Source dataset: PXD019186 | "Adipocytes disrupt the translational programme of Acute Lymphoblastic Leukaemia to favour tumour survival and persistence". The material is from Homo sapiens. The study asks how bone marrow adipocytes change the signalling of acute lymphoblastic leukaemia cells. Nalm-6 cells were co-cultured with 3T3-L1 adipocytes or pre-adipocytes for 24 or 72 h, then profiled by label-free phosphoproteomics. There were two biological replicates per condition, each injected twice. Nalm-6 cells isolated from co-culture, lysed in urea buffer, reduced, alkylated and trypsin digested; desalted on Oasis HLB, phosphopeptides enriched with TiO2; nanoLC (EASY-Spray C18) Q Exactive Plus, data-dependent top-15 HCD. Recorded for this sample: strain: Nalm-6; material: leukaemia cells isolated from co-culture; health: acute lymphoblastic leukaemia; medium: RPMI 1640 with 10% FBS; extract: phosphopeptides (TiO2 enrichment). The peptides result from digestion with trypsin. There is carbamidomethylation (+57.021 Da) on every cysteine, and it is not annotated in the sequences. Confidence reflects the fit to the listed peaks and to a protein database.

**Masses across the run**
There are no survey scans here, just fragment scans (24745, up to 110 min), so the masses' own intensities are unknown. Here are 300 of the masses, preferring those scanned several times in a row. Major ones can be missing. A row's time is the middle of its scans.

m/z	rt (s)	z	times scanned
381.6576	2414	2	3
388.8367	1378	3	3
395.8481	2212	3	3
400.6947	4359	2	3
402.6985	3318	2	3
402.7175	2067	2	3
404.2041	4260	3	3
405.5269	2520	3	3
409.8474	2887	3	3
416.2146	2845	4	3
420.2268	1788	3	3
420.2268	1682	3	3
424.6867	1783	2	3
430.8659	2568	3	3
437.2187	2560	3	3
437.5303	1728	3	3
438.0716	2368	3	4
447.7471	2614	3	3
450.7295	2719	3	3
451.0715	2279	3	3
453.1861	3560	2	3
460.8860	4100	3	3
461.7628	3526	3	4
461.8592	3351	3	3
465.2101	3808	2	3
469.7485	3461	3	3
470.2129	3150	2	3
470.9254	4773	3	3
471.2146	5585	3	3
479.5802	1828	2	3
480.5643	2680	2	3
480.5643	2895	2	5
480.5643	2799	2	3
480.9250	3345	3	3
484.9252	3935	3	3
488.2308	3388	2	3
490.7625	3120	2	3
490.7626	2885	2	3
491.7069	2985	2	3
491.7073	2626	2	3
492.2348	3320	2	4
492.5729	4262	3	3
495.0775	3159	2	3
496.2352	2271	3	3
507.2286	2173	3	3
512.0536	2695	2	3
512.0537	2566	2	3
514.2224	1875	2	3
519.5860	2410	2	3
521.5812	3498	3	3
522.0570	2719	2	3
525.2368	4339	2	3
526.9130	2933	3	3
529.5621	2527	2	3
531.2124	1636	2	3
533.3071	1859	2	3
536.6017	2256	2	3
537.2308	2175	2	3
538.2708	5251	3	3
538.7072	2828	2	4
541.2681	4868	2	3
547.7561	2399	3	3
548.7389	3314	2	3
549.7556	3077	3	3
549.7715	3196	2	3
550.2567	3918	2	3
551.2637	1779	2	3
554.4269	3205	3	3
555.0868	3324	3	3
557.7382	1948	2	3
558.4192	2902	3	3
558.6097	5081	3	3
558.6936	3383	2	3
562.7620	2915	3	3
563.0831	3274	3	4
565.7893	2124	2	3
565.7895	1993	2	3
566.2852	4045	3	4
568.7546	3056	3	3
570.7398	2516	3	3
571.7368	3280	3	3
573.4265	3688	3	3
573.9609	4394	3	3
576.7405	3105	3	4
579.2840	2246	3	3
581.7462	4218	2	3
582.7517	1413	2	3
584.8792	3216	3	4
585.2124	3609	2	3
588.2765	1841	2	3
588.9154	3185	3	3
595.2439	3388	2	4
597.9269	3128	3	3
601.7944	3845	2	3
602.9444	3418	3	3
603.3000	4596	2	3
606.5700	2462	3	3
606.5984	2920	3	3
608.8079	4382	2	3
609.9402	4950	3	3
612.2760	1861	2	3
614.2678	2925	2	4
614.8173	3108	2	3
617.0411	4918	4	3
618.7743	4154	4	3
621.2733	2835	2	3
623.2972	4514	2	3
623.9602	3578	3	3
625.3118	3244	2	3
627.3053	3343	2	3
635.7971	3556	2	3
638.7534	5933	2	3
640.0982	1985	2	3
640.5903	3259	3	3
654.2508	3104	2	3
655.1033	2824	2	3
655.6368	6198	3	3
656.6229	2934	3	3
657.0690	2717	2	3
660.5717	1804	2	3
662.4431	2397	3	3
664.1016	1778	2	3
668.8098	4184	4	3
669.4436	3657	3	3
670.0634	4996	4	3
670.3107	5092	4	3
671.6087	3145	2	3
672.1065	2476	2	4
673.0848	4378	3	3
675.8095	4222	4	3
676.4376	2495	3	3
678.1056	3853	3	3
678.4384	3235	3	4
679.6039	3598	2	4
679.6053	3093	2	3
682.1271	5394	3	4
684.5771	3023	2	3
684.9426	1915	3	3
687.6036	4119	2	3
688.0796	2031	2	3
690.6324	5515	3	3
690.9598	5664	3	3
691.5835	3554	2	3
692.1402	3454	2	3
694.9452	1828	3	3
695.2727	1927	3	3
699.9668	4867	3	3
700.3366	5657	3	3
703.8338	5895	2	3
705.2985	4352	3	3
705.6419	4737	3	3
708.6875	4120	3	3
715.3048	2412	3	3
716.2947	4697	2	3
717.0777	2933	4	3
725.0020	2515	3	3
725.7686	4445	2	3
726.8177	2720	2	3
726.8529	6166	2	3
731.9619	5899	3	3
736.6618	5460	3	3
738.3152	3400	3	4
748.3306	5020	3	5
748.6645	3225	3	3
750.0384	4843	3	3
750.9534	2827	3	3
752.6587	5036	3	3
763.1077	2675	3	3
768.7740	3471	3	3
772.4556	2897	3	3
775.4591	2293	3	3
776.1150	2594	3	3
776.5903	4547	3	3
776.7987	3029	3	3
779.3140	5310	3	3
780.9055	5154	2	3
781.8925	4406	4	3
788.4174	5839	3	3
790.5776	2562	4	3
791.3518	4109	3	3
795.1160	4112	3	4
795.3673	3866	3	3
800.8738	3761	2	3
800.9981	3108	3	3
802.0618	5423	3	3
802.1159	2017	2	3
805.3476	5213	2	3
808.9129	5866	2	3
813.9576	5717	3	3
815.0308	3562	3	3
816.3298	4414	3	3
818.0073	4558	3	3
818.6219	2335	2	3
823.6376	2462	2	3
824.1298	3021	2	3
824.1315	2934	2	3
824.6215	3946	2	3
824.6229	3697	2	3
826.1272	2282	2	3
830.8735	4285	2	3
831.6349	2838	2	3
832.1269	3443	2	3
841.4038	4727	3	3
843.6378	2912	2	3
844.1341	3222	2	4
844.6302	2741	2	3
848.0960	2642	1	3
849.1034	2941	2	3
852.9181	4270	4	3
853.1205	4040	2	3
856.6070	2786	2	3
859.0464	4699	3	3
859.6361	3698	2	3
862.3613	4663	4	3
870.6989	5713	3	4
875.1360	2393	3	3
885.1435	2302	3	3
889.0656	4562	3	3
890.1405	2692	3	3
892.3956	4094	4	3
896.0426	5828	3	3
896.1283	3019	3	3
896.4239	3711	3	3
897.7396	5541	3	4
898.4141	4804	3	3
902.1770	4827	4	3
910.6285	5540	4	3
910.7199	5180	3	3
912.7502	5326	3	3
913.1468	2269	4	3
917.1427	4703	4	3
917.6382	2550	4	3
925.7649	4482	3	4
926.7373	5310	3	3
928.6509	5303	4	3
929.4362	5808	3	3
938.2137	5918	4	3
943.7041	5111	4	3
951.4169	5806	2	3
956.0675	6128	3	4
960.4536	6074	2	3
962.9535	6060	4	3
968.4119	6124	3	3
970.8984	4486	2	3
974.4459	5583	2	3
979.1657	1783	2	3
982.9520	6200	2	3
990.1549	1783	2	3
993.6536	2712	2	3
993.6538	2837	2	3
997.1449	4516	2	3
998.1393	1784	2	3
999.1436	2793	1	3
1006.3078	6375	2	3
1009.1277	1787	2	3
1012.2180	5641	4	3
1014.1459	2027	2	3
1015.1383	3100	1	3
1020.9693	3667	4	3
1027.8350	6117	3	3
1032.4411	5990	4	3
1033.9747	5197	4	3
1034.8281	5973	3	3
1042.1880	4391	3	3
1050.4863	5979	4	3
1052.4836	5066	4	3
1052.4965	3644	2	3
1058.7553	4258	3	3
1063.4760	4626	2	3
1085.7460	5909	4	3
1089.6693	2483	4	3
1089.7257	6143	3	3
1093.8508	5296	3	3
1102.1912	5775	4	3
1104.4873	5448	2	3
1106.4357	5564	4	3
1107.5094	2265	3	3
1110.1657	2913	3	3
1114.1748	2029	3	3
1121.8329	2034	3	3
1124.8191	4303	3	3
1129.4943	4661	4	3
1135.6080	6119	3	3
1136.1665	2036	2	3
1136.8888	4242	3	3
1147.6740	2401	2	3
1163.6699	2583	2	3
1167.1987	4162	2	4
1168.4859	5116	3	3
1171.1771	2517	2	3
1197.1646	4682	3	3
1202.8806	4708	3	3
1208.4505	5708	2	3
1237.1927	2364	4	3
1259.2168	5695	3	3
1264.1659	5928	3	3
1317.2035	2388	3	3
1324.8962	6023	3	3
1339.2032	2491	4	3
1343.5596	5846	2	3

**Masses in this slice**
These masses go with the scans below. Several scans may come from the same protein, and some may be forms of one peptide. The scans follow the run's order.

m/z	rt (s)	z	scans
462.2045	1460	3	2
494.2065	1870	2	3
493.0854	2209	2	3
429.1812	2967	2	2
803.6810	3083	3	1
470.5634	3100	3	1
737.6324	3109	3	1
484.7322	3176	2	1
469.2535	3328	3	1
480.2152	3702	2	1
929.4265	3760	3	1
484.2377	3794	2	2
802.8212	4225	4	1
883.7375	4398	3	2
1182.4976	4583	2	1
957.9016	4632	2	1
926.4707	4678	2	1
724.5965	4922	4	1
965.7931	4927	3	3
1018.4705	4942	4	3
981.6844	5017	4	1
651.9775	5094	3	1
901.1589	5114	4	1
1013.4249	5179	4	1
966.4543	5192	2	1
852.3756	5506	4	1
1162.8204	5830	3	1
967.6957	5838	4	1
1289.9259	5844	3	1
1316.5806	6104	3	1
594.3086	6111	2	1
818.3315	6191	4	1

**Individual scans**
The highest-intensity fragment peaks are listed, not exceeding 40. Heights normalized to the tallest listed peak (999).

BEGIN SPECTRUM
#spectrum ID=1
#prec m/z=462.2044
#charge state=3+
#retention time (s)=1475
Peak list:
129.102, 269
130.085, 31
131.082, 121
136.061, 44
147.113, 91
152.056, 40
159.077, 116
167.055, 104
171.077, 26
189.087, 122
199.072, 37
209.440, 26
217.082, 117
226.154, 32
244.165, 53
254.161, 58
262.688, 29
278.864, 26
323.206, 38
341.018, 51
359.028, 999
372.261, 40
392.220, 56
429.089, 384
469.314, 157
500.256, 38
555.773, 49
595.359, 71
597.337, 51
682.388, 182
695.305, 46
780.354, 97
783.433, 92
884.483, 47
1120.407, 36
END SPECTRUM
Best candidate: ASEDTTSGS[+79.9663]PPKK
Estimated probability: 90%
Could also be: ASEDTTS[+79.9663]GSPPKK - 10%
The doubt is over which residue is modified.
What each peak is for the leading candidate:
129.102	y1-H2O
682.388	y7-H3PO4
469.314	y4
131.082	a2
159.077	b2
783.433	y8-H3PO4
147.113	y1
595.359	y6-H3PO4
392.220	y8-H3PO4(2+)
884.483	y9-H3PO4
372.261	y3
500.256	y10-H3PO4(2+)
323.206	int PPK
130.085	y1-NH3

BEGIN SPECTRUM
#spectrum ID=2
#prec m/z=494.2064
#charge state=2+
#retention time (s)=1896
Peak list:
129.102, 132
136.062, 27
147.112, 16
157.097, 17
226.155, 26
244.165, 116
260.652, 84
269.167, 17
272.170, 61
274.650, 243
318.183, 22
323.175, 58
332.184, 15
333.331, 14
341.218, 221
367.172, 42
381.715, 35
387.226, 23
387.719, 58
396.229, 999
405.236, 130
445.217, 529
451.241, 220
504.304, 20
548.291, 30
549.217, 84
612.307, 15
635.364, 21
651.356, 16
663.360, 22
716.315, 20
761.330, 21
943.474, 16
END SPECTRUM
Best candidate: GVS[+79.9663]RS[+79.9663]PPK
Estimated probability: 99%
What each peak is:
445.217	parent-H3PO4(2+)
341.218	y3
129.102	a2
244.165	y2
549.217	b5-H3PO4
367.172	y6-H3PO4(2+)
226.155	y2-H2O
157.097	b2
147.112	y1

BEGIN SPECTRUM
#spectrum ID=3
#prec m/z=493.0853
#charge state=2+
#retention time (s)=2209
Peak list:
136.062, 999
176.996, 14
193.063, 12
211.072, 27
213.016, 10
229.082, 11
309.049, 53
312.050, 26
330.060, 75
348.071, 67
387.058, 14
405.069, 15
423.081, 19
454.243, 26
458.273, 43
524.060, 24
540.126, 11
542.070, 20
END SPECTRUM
Best candidate: no confident match

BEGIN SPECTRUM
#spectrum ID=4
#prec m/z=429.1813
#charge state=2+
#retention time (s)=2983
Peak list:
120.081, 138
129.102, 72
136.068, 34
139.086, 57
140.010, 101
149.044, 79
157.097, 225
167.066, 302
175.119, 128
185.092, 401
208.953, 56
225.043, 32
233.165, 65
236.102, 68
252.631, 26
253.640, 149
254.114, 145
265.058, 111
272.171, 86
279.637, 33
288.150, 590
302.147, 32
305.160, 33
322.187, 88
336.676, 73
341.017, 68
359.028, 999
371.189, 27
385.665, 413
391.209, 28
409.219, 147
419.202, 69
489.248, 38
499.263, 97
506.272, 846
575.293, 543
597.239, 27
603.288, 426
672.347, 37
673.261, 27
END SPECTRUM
Best candidate: SPS[+79.9663]PSFR
Estimated probability: 99%
What each peak is:
506.272	y4
288.150	y5-H3PO4(2+)
575.293	y5-H3PO4
385.665	y6(2+)
185.092	b2
157.097	a2
253.640	y4(2+)
409.219	y3
254.114	b3-H3PO4
120.081	imm F
175.119	y1
265.058	int PS[+79.9663]
322.187	y2
336.676	y6-H3PO4(2+)
489.248	y4-NH3
672.347	y6-H3PO4
305.160	y2-NH3
391.209	y3-H2O

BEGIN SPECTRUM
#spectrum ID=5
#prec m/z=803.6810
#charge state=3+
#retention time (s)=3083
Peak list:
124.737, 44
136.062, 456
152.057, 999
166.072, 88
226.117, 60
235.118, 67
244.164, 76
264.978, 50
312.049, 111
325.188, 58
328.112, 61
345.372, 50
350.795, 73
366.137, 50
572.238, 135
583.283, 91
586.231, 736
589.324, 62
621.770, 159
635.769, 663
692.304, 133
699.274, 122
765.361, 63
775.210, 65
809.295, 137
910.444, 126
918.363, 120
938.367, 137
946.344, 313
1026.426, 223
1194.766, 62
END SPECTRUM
Best candidate: [-17.0265]-QESCSPHHPQVLAQQGSGSS[+79.9663]PK
Estimated probability: 55%
Could also be: [-17.0265]-QESCSPHHPQVLAQQGSGS[+79.9663]SPK - 20%; [-17.0265]-QESCSPHHPQVLAQQGS[+79.9663]GSSPK - 15%
The doubt is over which residue is modified.
What each peak is for the leading candidate:
586.231	b10(2+)
635.769	b11(2+)
946.344	b8
1026.426	y10
938.367	y9-NH3
809.295	b7
692.304	b12(2+)
699.274	y7
244.164	y2
235.118	int PH
328.112	b3
226.117	int PQ
325.188	int PQV

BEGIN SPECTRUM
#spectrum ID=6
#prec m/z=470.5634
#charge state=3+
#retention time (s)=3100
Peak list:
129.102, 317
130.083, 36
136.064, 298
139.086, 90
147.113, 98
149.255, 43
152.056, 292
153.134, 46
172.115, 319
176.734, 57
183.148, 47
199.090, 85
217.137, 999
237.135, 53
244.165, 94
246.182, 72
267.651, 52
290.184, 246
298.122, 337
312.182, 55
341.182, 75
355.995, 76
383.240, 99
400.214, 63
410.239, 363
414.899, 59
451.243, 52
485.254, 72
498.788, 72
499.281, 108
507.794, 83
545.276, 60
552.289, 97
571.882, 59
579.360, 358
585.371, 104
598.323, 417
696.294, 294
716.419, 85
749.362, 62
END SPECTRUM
Best candidate: S[+79.9663]PMQAVHPVHVK
Estimated probability: 99%
What each peak is:
579.360	y5
298.122	b3-H3PO4
129.102	y1-H2O
290.184	y5(2+)
499.281	y9-NH3(2+)
383.240	y3
147.113	y1
716.419	y6
507.794	y9(2+)
246.182	y2
414.899	y11(3+)

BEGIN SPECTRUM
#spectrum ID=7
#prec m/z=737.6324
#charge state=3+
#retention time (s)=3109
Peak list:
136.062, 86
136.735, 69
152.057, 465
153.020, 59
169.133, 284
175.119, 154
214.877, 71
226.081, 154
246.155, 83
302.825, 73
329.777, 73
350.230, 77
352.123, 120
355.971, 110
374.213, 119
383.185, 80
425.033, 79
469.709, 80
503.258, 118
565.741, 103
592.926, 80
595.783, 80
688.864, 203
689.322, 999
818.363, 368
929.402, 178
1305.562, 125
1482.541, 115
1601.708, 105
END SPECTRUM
Best candidate: ENSGPVENGVS[+79.9663]DQEGEEQAR
Estimated probability: 80%
Could also be: ENS[+79.9663]GPVENGVSDQEGEEQAR - 10%
The doubt is over which residue is modified.
What each peak is for the leading candidate:
689.322	y6
818.363	y7
929.402	y8-NH3
226.081	b2-H2O
175.119	y1
374.213	y3
503.258	y4
565.741	y10-H3PO4(2+)
246.155	y2

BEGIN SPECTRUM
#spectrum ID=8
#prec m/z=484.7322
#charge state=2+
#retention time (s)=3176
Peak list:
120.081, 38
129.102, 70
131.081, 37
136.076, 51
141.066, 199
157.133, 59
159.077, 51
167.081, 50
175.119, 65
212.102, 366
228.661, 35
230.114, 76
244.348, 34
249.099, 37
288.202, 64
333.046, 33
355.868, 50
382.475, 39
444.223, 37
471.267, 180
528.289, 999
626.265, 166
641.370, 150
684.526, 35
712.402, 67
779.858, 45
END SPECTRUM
Best candidate: GTALGGGS[+79.9663]IR
Estimated probability: 99%
What each peak is:
528.289	y6-H3PO4
212.102	b3-H2O
141.066	b2-H2O
471.267	y5-H3PO4
626.265	y6
641.370	y7-H3PO4
230.114	b3
175.119	y1
288.202	y2
159.077	b2
131.081	a2

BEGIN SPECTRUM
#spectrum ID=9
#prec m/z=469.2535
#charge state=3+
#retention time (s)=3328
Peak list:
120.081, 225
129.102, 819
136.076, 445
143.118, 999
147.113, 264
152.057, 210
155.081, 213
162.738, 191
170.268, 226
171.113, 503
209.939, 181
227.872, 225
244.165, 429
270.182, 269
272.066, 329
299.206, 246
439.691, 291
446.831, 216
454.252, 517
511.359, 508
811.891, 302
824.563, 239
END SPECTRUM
Best candidate: KAVVLPGGTATS[+79.9663]PK
Estimated probability: 65%
Could also be: KAVVLPGGT[+79.9663]ATSPK - 15%; KAVVLPGGTAT[+79.9663]SPK - 10%
The doubt is over which residue is modified.
What each peak is for the leading candidate:
129.102	y1-H2O
511.359	b5
244.165	y2
439.691	y9-NH3(2+)
270.182	int AVV
147.113	y1
299.206	b3

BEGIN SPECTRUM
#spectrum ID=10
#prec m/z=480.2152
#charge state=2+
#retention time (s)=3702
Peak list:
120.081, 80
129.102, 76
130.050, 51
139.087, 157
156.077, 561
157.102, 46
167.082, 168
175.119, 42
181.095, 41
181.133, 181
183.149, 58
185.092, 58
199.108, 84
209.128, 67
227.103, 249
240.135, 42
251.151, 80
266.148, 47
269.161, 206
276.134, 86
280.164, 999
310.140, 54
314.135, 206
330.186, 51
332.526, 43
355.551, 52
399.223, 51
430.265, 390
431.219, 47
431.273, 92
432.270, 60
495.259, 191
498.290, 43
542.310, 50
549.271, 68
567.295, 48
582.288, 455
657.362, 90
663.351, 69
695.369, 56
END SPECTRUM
Best candidate: S[+79.9663]PISPELH
Estimated probability: 99%
What each peak is:
280.164	b3-H3PO4
156.077	y1
582.288	y5
227.103	int PE
314.135	int SPE
269.161	y2
495.259	y4
167.082	b2-H3PO4
199.108	int PE-CO
251.151	y2-H2O
185.092	int SP
695.369	y6

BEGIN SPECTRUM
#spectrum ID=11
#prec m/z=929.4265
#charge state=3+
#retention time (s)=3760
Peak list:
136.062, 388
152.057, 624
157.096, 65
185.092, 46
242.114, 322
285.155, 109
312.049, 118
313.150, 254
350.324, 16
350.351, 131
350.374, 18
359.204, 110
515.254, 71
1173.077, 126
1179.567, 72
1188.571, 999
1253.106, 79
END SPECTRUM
Best candidate: SPGAPSAGEAEARPSPSTTPLPDSS[+79.9663]PSR
Estimated probability: 35%
Could also be: SPGAPSAGEAEARPSPSTTPLPDS[+79.9663]SPSR - 10%
The doubt is over which residue is modified.
What each peak is for the leading candidate:
1188.571	y24-H3PO4(2+)
242.114	b3
313.150	b4
359.204	y3
285.155	a4
515.254	y5-H3PO4
157.096	a2
185.092	b2

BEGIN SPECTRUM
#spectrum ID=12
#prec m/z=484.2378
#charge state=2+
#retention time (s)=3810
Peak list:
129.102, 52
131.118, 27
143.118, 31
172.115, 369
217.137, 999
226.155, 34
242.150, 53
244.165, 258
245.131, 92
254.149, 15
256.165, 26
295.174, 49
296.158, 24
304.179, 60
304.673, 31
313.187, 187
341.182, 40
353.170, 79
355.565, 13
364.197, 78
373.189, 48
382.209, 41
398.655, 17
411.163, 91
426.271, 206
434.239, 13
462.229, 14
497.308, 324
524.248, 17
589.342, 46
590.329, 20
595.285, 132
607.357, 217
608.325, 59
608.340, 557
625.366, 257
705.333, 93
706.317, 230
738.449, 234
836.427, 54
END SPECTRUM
Best candidate: MLQAIS[+79.9663]PK
Estimated probability: 70%
Could also be: MLQALS[+79.9663]PK - 25%
The I/L forms fit the peaks equally well.
What each peak is for the leading candidate:
217.137	a2
497.308	y5-H3PO4
244.165	y2
625.366	y6-H3PO4
738.449	y7-H3PO4
706.317	y6-NH3
426.271	y4-H3PO4
313.187	y3-H3PO4
595.285	y5
705.333	y6-H2O
245.131	b2
411.163	y3
353.170	y6-H2O(2+)
836.427	y7
242.150	int LQ
129.102	y1-H2O
373.189	b3
226.155	y2-H2O
524.248	y4

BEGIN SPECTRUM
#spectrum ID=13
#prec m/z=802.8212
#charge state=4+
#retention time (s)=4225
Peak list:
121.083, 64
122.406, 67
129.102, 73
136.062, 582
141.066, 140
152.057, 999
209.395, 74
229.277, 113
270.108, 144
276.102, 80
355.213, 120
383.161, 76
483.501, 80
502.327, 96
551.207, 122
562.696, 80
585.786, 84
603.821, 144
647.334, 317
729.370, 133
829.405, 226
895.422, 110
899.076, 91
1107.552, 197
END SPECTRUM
Best candidate: GT[+79.9663]EPSTDGETS[+79.9663]EAESNYSVSEHHDTILR
Estimated probability: 20%
Could also be: GT[+79.9663]EPS[+79.9663]TDGETSEAESNYSVSEHHDTILR - 15%; GT[+79.9663]EPSTDGET[+79.9663]SEAESNYSVSEHHDTILR - 10%; GT[+79.9663]EPST[+79.9663]DGETSEAESNYSVSEHHDTILR - 10%
The doubt is over which residue is modified.
What each peak is for the leading candidate:
647.334	y11(2+)
829.405	y14(2+)
1107.552	y9
270.108	b3-H3PO4
603.821	y10(2+)
141.066	b2-H3PO4
502.327	y4

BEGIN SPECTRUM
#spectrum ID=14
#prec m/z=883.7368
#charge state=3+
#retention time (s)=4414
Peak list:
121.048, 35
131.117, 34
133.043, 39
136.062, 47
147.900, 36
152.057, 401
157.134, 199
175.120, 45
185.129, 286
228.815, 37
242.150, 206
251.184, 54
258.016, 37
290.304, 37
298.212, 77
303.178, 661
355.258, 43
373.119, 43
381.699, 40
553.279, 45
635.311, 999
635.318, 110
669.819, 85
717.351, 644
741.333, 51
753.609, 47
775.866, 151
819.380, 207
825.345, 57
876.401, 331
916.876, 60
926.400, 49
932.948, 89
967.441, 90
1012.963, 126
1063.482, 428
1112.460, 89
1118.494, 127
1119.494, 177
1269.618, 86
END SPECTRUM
Best candidate: ALIQTCLNSPDS[+79.9663]PPRSDPTTDQR
Estimated probability: 99%
What each peak is:
635.311	y11(2+)
303.178	y2
717.351	y6
1063.482	y19-H3PO4(2+)
876.401	y16-H3PO4(2+)
185.129	b2
819.380	y15-H3PO4(2+)
242.150	int IQ
157.134	a2
775.866	y14-H3PO4(2+)
1012.963	y18-H3PO4(2+)
932.948	y17-H3PO4(2+)
1112.460	y19(2+)
1269.618	y11
669.819	y12-H3PO4(2+)
298.212	b3
916.876	y16-NH3(2+)
175.120	y1
133.043	imm C(cam)

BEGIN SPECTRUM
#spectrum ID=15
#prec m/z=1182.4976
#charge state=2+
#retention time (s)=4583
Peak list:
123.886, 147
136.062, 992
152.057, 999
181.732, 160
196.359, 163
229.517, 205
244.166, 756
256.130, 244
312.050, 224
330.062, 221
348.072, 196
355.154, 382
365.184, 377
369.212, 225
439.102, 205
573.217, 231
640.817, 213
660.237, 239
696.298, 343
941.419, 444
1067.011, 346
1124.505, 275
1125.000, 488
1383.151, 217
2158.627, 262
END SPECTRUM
Best candidate: LPASPSGSEDLSSVSSS[+79.9663]PTSS[+79.9663]PK
Estimated probability: 15%
Could also be: LPASPSGSEDLS[+79.9663]SVSSSPTSS[+79.9663]PK - 10%; LPASPSGSEDLSS[+79.9663]VSSSPTSS[+79.9663]PK - 10%; LPASPSGSEDLSSVS[+79.9663]SSPTSS[+79.9663]PK - 10%
The doubt is over which residue is modified.
What each peak is for the leading candidate:
244.166	y2
941.419	b10
696.298	y6
256.130	int PAS
573.217	int PSGSED
369.212	b4

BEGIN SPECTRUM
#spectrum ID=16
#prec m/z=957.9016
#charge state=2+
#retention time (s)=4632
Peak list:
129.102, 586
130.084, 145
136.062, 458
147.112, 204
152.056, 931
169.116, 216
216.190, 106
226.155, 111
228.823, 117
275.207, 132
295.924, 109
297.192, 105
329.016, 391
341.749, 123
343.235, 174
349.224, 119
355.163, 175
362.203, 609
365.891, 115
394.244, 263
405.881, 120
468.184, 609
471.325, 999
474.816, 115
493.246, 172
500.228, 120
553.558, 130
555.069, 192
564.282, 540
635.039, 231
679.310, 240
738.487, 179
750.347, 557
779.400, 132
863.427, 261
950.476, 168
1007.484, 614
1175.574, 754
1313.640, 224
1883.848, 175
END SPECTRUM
Best candidate: EANNGSS[+79.9663]PAGSLADAMSQK
Estimated probability: 75%
Could also be: EANNGS[+79.9663]SPAGSLADAMSQK - 20%
The doubt is over which residue is modified.
What each peak is for the leading candidate:
1175.574	y12
1007.484	y10
362.203	y3
468.184	b5-H2O
129.102	y1-H2O
750.347	y7
564.282	y5
863.427	y8
679.310	y6
147.112	y1
493.246	y4
130.084	y1-NH3

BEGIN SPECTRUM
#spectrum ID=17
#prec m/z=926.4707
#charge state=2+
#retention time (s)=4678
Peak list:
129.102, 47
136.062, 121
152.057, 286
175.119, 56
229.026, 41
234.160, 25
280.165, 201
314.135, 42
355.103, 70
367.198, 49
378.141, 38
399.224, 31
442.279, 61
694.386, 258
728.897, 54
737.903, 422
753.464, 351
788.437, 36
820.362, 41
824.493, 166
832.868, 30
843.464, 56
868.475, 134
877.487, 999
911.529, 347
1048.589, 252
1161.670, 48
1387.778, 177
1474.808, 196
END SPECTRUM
Compared with scan 10, the neutral mass is about 892.51 Da heavier. Moved by the same mass: scan 10's y1 to 1048.589 (y10 here), y2 to 1161.670 (y11 here), y4 to 1387.778 (y13 here), y5 to 1474.808 (y14 here).
Best candidate: S[+79.9663]PISPELHSAPLTPVAR
Estimated probability: 99%
What each peak is:
877.487	parent-H3PO4(2+)
737.903	y14(2+)
753.464	y7
911.529	y9
694.386	y13(2+)
1048.589	y10
280.165	b3-H3PO4
1474.808	y14
1387.778	y13
824.493	y8
442.279	y4
175.119	y1
728.897	y14-H2O(2+)
367.198	b4-H3PO4
1161.670	y11
314.135	int SPE
378.141	b3

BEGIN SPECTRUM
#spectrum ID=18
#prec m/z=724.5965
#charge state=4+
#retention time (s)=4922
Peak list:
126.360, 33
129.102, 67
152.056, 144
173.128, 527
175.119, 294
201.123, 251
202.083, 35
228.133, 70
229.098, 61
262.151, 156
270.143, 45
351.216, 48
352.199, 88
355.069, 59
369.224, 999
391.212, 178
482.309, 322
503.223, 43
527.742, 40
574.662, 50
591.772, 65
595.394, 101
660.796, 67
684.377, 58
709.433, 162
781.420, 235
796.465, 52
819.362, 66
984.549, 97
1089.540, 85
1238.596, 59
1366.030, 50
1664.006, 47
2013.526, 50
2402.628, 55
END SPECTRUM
Best candidate: TVSS[+79.9663]PPTS[+79.9663]PRPGSAATVSASTSNIIPPR
Estimated probability: 20%
Could also be: TVS[+79.9663]S[+79.9663]PPTSPRPGSAATVSASTSNIIPPR - 5%; TVS[+79.9663]SPPTS[+79.9663]PRPGSAATVSASTSNIIPPR - 5%; TVSS[+79.9663]PPTSPRPGSAATVS[+79.9663]ASTSNIIPPR - 5%
The doubt is over which residue is modified.
What each peak is for the leading candidate:
369.224	y3
173.128	a2
482.309	y4
175.119	y1
201.123	b2
709.433	y6
595.394	y5
984.549	y9
352.199	y3-NH3
228.133	int NI
796.465	y7
351.216	y3-H2O
270.143	b3-H2O
202.083	int SN

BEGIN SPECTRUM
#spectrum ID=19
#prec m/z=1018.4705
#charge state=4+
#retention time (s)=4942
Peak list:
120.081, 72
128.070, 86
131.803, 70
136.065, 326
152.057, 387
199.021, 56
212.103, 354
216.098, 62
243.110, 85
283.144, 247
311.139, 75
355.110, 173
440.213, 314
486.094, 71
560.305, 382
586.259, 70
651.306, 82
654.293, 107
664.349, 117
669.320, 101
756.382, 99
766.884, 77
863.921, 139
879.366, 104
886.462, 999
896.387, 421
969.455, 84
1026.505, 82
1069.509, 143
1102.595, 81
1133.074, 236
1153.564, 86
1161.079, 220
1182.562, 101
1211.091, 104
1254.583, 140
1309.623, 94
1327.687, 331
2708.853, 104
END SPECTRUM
Best candidate: FYSQQNQPNLDTQSGPESLLNSQS[+79.9663]PESKPQTPSQTK
Estimated probability: 40%
Could also be: FYSQQNQPNLDTQSGPES[+79.9663]LLNSQSPESKPQTPSQTK - 10%; FYSQQNQPNLDTQSGPESLLNS[+79.9663]QSPESKPQTPSQTK - 10%
The doubt is over which residue is modified.
What each peak is for the leading candidate:
886.462	y8
896.387	b7
560.305	y5
212.103	int PN
1327.687	y12
440.213	int PNLD
283.144	a2
1133.074	y21-H3PO4(2+)
664.349	y12(2+)
654.293	b5
879.366	b7-NH3
1182.562	y32(3+)
669.320	int PNLDTQ
1309.623	y24-NH3(2+)
243.110	int QN
311.139	b2
120.081	imm F
216.098	int SQ

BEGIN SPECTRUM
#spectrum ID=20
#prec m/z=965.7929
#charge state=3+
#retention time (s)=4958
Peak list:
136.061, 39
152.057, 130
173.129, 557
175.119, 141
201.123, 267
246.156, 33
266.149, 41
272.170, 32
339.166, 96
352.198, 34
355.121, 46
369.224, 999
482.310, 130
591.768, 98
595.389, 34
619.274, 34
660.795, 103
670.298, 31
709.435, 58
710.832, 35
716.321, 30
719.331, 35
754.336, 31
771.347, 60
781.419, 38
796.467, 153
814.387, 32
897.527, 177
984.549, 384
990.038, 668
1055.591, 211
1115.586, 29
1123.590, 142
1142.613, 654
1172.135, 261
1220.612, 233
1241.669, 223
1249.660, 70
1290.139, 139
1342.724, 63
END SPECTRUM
Best candidate: TVSS[+79.9663]PPTS[+79.9663]PRPGSAATVSASTSNIIPPR
Estimated probability: 65%
Could also be: TVS[+79.9663]SPPTS[+79.9663]PRPGSAATVSASTSNIIPPR - 25%
The doubt is over which residue is modified.
What each peak is for the leading candidate:
369.224	y3
990.038	y20(2+)
1142.613	y11
173.129	a2
984.549	y9
201.123	b2
1172.135	y24-H3PO4(2+)
1241.669	y12
1055.591	y10
897.527	y8
796.467	y7
1123.590	y23-H3PO4(2+)
175.119	y1
482.310	y4
1342.724	y13
709.435	y6
352.198	y3-NH3
595.389	y5
272.170	y2

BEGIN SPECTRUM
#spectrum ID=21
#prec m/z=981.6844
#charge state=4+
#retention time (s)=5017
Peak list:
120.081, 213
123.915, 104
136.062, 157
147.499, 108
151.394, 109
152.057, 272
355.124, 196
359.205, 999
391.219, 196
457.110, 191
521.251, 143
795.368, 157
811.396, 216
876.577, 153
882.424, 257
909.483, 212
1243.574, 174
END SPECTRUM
Best candidate: GRPASLAGAQFGGSGLEDRPSSGSWGSGDQS[+79.9663]SSSFDPSR picked at isotope +2
Estimated probability: 10%
Could also be: GRPASLAGAQFGGSGLEDRPSSGSWGS[+79.9663]GDQSSSSFDPSR picked at isotope +2 - 10%; GRPASLAGAQFGGSGLEDRPSSGSWGSGDQSS[+79.9663]SSFDPSR picked at isotope +2 - 10%; GRPASLAGAQFGGSGLEDRPSSGS[+79.9663]WGSGDQSSSSFDPSR picked at isotope +2 - 5%
The doubt is over which residue is modified.
What each peak is for the leading candidate:
359.205	y3
120.081	imm F
909.483	b10
391.219	b9(2+)
1243.574	b26(2+)
795.368	y7

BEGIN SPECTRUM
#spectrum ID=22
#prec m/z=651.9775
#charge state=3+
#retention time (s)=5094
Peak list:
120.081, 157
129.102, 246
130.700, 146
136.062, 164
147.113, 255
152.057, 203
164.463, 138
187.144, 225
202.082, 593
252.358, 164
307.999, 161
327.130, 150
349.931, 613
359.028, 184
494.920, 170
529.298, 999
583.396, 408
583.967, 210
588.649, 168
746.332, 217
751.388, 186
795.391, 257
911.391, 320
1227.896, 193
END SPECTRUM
Best candidate: SNSLSEQLAINTS[+79.9663]PDAVK
Estimated probability: 80%
Could also be: SNSLSEQLAINT[+79.9663]SPDAVK - 10%
The doubt is over which residue is modified.
What each peak is for the leading candidate:
529.298	y5
202.082	b2
911.391	y8
147.113	y1
129.102	y1-H2O
746.332	b7

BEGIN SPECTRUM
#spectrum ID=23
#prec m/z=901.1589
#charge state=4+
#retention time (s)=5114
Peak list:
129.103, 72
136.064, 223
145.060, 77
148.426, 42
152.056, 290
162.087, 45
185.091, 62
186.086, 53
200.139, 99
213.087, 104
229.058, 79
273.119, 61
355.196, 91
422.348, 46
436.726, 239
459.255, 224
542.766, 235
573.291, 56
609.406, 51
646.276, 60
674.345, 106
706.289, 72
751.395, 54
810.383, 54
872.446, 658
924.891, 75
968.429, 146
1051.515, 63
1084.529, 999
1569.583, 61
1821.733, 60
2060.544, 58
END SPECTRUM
Best candidate: YTLENKEEGS[+79.9663]LSDTEADAVSGQLPDPTTNPSAGK
Estimated probability: 15%
Could also be: YTLENKEEGSLS[+79.9663]DTEADAVSGQLPDPTTNPSAGK - 15%; YT[+79.9663]LENKEEGSLSDTEADAVSGQLPDPTTNPSAGK - 15%; YTLENKEEGSLSDT[+79.9663]EADAVSGQLPDPTTNPSAGK - 10%
The doubt is over which residue is modified.
What each peak is for the leading candidate:
1084.529	y11
872.446	y9
436.726	y9(2+)
542.766	y11(2+)
459.255	y5
968.429	b18-H3PO4(2+)
674.345	y7
213.087	int PD
145.060	int SG
129.103	y1-H2O
185.091	int PS
273.119	int SGQ
186.086	int GQ

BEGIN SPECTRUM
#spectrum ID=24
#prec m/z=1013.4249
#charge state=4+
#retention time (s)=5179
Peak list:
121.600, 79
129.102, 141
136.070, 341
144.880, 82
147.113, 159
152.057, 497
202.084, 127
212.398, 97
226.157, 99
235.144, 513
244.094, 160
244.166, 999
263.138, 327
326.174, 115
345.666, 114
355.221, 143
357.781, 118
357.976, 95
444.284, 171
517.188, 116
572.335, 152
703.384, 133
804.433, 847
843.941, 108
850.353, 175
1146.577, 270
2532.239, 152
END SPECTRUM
Best candidate: YVES[+79.9663]DDEKPLDDETVNEDASNENSENDITMQSLPK
Estimated probability: 20%
Could also be: YVESDDEKPLDDETVNEDAS[+79.9663]NENSENDITMQSLPK - 15%; YVESDDEKPLDDETVNEDASNENS[+79.9663]ENDITMQSLPK - 10%; YVESDDEKPLDDET[+79.9663]VNEDASNENSENDITMQSLPK - 10%
The doubt is over which residue is modified.
What each peak is for the leading candidate:
244.166	y2
804.433	y7
235.144	a2
263.138	b2
1146.577	y10
444.284	y4
244.094	int NE
147.113	y1
572.335	y5
129.102	y1-H2O
703.384	y6
202.084	int SN
326.174	int PLD
226.157	y2-H2O

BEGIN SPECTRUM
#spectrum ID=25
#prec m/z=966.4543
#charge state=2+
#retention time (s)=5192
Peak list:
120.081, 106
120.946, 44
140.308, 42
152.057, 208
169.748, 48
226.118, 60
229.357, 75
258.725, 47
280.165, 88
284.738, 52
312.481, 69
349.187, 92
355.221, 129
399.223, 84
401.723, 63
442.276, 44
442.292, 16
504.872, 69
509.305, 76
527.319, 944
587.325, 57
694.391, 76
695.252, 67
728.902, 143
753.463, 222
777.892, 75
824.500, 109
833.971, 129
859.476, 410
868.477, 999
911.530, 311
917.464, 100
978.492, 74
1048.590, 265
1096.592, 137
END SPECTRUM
Relative to scan 17, the neutral mass is about 79.97 Da heavier. Shared peaks include that scan's y4, y7, y8, y9, y10 and y13(2+). Moved by the same mass, divided by the ion's charge: scan 17's y14(2+) to 777.892.
Best candidate: S[+79.9663]PIS[+79.9663]PELHSAPLTPVAR
Estimated probability: 99%
What each peak is:
911.530	y9
1048.590	y10
753.463	y7
728.902	y14-H3PO4(2+)
833.971	y16-H3PO4(2+)
824.500	y8
917.464	parent-H3PO4(2+)
280.165	b3-H3PO4
694.391	y13(2+)
777.892	y14(2+)
442.276	y4

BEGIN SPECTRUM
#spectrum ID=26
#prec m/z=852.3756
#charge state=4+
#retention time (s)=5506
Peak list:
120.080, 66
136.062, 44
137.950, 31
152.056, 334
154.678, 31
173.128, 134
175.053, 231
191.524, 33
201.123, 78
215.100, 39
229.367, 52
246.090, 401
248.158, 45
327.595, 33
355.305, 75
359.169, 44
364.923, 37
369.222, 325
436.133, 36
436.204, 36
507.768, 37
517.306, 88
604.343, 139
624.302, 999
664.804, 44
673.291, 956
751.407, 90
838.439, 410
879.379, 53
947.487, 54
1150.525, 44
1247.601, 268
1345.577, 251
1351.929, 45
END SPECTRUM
Best candidate: SLTDPS[+79.9663]QESHTEAISDAETSSSDISFSGIATR
Estimated probability: 10%
Could also be: SLTDPSQES[+79.9663]HTEAISDAETSSSDISFSGIATR - 5%; SLTDPSQESHTEAISDAETSSS[+79.9663]DISFSGIATR - 5%; SLT[+79.9663]DPSQESHTEAISDAETSSSDISFSGIATR - 5%
The doubt is over which residue is modified.
What each peak is for the leading candidate:
838.439	y8
604.343	y6
173.128	a2
751.407	y7
517.306	y5
201.123	b2
120.080	imm F

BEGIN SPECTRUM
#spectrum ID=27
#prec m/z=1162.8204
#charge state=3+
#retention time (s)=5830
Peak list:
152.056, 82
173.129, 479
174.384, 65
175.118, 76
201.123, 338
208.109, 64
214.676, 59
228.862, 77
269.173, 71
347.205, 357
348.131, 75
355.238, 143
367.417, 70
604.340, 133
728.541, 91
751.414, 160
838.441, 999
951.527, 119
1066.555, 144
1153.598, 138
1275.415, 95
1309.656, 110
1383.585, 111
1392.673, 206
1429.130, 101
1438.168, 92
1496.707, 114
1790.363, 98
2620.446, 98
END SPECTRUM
Best candidate: SLTDPSQESHTEAIS[+79.9663]DAETS[+79.9663]SSDISFSGIATR
Estimated probability: 10%
Could also be: SLTDPSQESHTEAIS[+79.9663]DAETSS[+79.9663]SDISFSGIATR - 10%; SLTDPSQESHTEAISDAET[+79.9663]S[+79.9663]SSDISFSGIATR - 10%; SLTDPSQESHTEAISDAET[+79.9663]SS[+79.9663]SDISFSGIATR - 5%
The doubt is over which residue is modified.
What each peak is for the leading candidate:
838.441	y8
173.129	a2
347.205	y3
201.123	b2
751.414	y7
1066.555	y10
1153.598	y11
604.340	y6
951.527	y9
1496.707	b14
1383.585	b13
1309.656	y13-H3PO4
175.118	y1

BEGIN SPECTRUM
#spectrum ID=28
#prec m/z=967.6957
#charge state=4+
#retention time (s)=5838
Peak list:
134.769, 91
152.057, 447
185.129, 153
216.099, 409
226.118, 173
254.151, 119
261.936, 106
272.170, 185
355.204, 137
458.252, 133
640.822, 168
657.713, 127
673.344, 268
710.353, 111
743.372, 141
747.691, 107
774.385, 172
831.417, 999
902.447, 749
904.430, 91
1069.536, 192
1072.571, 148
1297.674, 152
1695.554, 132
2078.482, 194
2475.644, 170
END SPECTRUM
Best candidate: ALASIYS[+79.9663]PDHSSNNFSSSPSTPVGSPQGLAGTSQWPR
Estimated probability: 20%
Could also be: ALASIYSPDHSSNNFSSS[+79.9663]PSTPVGSPQGLAGTSQWPR - 15%; ALASIYSPDHSSNNFSSSPSTPVGS[+79.9663]PQGLAGTSQWPR - 15%; ALASIYSPDHSSNNFSSSPST[+79.9663]PVGSPQGLAGTSQWPR - 10%
The doubt is over which residue is modified.
What each peak is for the leading candidate:
831.417	y7
902.447	y8
216.099	int SQ
673.344	y5
272.170	y2
226.118	int PQ
774.385	y6
640.822	y12-NH3(2+)
185.129	b2
1297.674	y12
1072.571	y10
458.252	y3
254.151	int PVG

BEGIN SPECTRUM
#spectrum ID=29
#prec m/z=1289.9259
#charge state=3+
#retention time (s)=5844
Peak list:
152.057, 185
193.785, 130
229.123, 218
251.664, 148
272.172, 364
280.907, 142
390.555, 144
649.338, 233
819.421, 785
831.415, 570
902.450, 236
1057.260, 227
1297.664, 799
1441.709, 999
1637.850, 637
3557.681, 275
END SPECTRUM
Best candidate: ALASIYS[+79.9663]PDHSSNNFSSSPSTPVGSPQGLAGTSQWPR
Estimated probability: 20%
Could also be: ALASIYSPDHSSNNFSSS[+79.9663]PSTPVGSPQGLAGTSQWPR - 15%; ALAS[+79.9663]IYSPDHSSNNFSSSPSTPVGSPQGLAGTSQWPR - 5%
The doubt is over which residue is modified.
What each peak is for the leading candidate:
1441.709	y14
1297.664	y12
819.421	y16(2+)
1637.850	y16
831.415	y7
272.172	y2
902.450	y8
649.338	y12(2+)

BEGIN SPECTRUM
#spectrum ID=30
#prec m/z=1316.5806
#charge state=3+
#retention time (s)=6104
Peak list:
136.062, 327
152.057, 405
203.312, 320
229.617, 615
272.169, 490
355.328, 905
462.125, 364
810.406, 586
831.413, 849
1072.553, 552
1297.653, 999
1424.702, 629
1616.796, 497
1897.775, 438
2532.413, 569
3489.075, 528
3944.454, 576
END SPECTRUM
Best candidate: no reliable match

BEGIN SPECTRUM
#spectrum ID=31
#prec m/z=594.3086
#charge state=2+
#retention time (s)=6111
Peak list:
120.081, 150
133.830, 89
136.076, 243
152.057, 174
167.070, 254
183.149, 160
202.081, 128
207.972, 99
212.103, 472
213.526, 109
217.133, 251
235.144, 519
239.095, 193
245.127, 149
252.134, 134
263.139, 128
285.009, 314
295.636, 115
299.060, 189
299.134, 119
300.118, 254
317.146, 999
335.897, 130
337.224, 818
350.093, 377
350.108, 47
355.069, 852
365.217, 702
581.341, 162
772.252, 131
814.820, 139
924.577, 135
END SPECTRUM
Best candidate: no reliable match

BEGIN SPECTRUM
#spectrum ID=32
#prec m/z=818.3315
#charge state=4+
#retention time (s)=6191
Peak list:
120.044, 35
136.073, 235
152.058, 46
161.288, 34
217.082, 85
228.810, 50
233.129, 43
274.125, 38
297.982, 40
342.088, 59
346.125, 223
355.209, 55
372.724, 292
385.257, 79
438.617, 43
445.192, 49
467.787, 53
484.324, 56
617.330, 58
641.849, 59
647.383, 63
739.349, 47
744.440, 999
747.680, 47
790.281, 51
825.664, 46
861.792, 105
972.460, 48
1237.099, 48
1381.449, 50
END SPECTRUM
Best candidate: TDEVPAGGS[+79.9663]RS[+79.9663]EAEDEDDEDYVPYVPLR
Estimated probability: 40%
Could also be: TDEVPAGGSRS[+79.9663]EAEDEDDEDY[+79.9663]VPYVPLR - 25%; TDEVPAGGS[+79.9663]RSEAEDEDDEDY[+79.9663]VPYVPLR - 20%
The doubt is over which residue is modified.
What each peak is for the leading candidate:
744.440	y6
372.724	y6(2+)
136.073	imm Y
346.125	b3
217.082	b2
385.257	y3
647.383	y5
484.324	y4
445.192	b4

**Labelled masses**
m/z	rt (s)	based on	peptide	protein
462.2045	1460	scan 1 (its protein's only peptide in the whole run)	ASEDTTSGS[+79.9663]PPKK (site uncertain)	API5 (rests on one peptide)
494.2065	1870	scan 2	GVS[+79.9663]RS[+79.9663]PPK	SNIP1
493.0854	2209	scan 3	unknown	-
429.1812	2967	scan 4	SPS[+79.9663]PSFR	PCYT1A
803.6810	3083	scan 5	[-17.0265]-QESCSPHHPQVLAQQGSGSS[+79.9663]PK (site uncertain)	ZNF687
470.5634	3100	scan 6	S[+79.9663]PMQAVHPVHVK	FOXP1
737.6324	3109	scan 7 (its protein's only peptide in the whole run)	ENSGPVENGVS[+79.9663]DQEGEEQAR (site uncertain)	GEMIN5 (rests on one peptide)
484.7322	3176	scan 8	GTALGGGS[+79.9663]IR	WIPF1
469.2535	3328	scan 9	KAVVLPGGTATS[+79.9663]PK (site uncertain)	ZNF687
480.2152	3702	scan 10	S[+79.9663]PISPELH	KANSL1
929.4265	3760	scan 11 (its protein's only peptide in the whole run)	SPGAPSAGEAEARPSPSTTPLPDSS[+79.9663]PSR (only a guess)	NHSL1 (or a close relative), if the peptide is right (rests on one peptide)
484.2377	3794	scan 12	MLQAIS[+79.9663]PK (I or L uncertain)	PCYT1A (or a close relative)
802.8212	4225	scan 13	GT[+79.9663]EPSTDGETS[+79.9663]EAESNYSVSEHHDTILR (only a guess)	DNTTIP2, if the peptide is right
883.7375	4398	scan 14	ALIQTCLNSPDS[+79.9663]PPRSDPTTDQR	SRF
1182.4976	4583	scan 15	LPASPSGSEDLSSVSSS[+79.9663]PTSS[+79.9663]PK (only a guess)	KANSL3, if the peptide is right
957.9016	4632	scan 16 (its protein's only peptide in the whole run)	EANNGSS[+79.9663]PAGSLADAMSQK (site uncertain)	STAT5B (rests on one peptide)
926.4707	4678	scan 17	S[+79.9663]PISPELHSAPLTPVAR	KANSL1
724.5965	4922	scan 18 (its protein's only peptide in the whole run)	TVSS[+79.9663]PPTS[+79.9663]PRPGSAATVSASTSNIIPPR (only a guess)	SRP72, if the peptide is right (rests on one peptide)
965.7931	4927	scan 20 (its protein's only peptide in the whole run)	TVSS[+79.9663]PPTS[+79.9663]PRPGSAATVSASTSNIIPPR (site uncertain)	SRP72 (rests on one peptide)
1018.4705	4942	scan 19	FYSQQNQPNLDTQSGPESLLNSQS[+79.9663]PESKPQTPSQTK (only a guess)	ZMYM3, if the peptide is right
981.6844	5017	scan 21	GRPASLAGAQFGGSGLEDRPSSGSWGSGDQS[+79.9663]SSSFDPSR picked at isotope +2 (only a guess)	TCF3 (or a close relative), if the peptide is right
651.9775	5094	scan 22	SNSLSEQLAINTS[+79.9663]PDAVK (site uncertain)	FKBP15
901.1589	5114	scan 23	YTLENKEEGS[+79.9663]LSDTEADAVSGQLPDPTTNPSAGK (only a guess)	LRRC47, if the peptide is right
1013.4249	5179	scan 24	YVES[+79.9663]DDEKPLDDETVNEDASNENSENDITMQSLPK (only a guess)	ATRX, if the peptide is right
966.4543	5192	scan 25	S[+79.9663]PIS[+79.9663]PELHSAPLTPVAR	KANSL1
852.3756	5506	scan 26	SLTDPS[+79.9663]QESHTEAISDAETSSSDISFSGIATR (only a guess)	DNTTIP2, if the peptide is right
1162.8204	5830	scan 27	SLTDPSQESHTEAIS[+79.9663]DAETS[+79.9663]SSDISFSGIATR (only a guess)	DNTTIP2, if the peptide is right
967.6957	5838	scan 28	ALASIYS[+79.9663]PDHSSNNFSSSPSTPVGSPQGLAGTSQWPR (only a guess)	TCF3 (or a close relative), if the peptide is right
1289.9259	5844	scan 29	ALASIYS[+79.9663]PDHSSNNFSSSPSTPVGSPQGLAGTSQWPR (only a guess)	TCF3 (or a close relative), if the peptide is right
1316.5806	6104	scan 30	unknown	-
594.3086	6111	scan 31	unknown	-
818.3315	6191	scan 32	TDEVPAGGS[+79.9663]RS[+79.9663]EAEDEDDEDYVPYVPLR (site uncertain)	DDX41

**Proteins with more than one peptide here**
- Scans 4 and 12: 2 peptides of Choline-phosphate cytidylyltransferase A (PCYT1A, P49585). These scans cover residues 310-317 and 329-335 of its 367 residues. 1 of the peptides could also come from a close relative.
- Scans 5 and 9: 2 peptides of Zinc finger protein 687 (ZNF687, Q8N1G0). These scans cover residues 223-244 and 422-435 of its 1237 residues.
- Scans 10, 17 and 25: 2 peptides of KAT8 regulatory NSL complex subunit 1 (KANSL1, Q7Z3B3). These scans cover residues 991-1007 of its 1105 residues.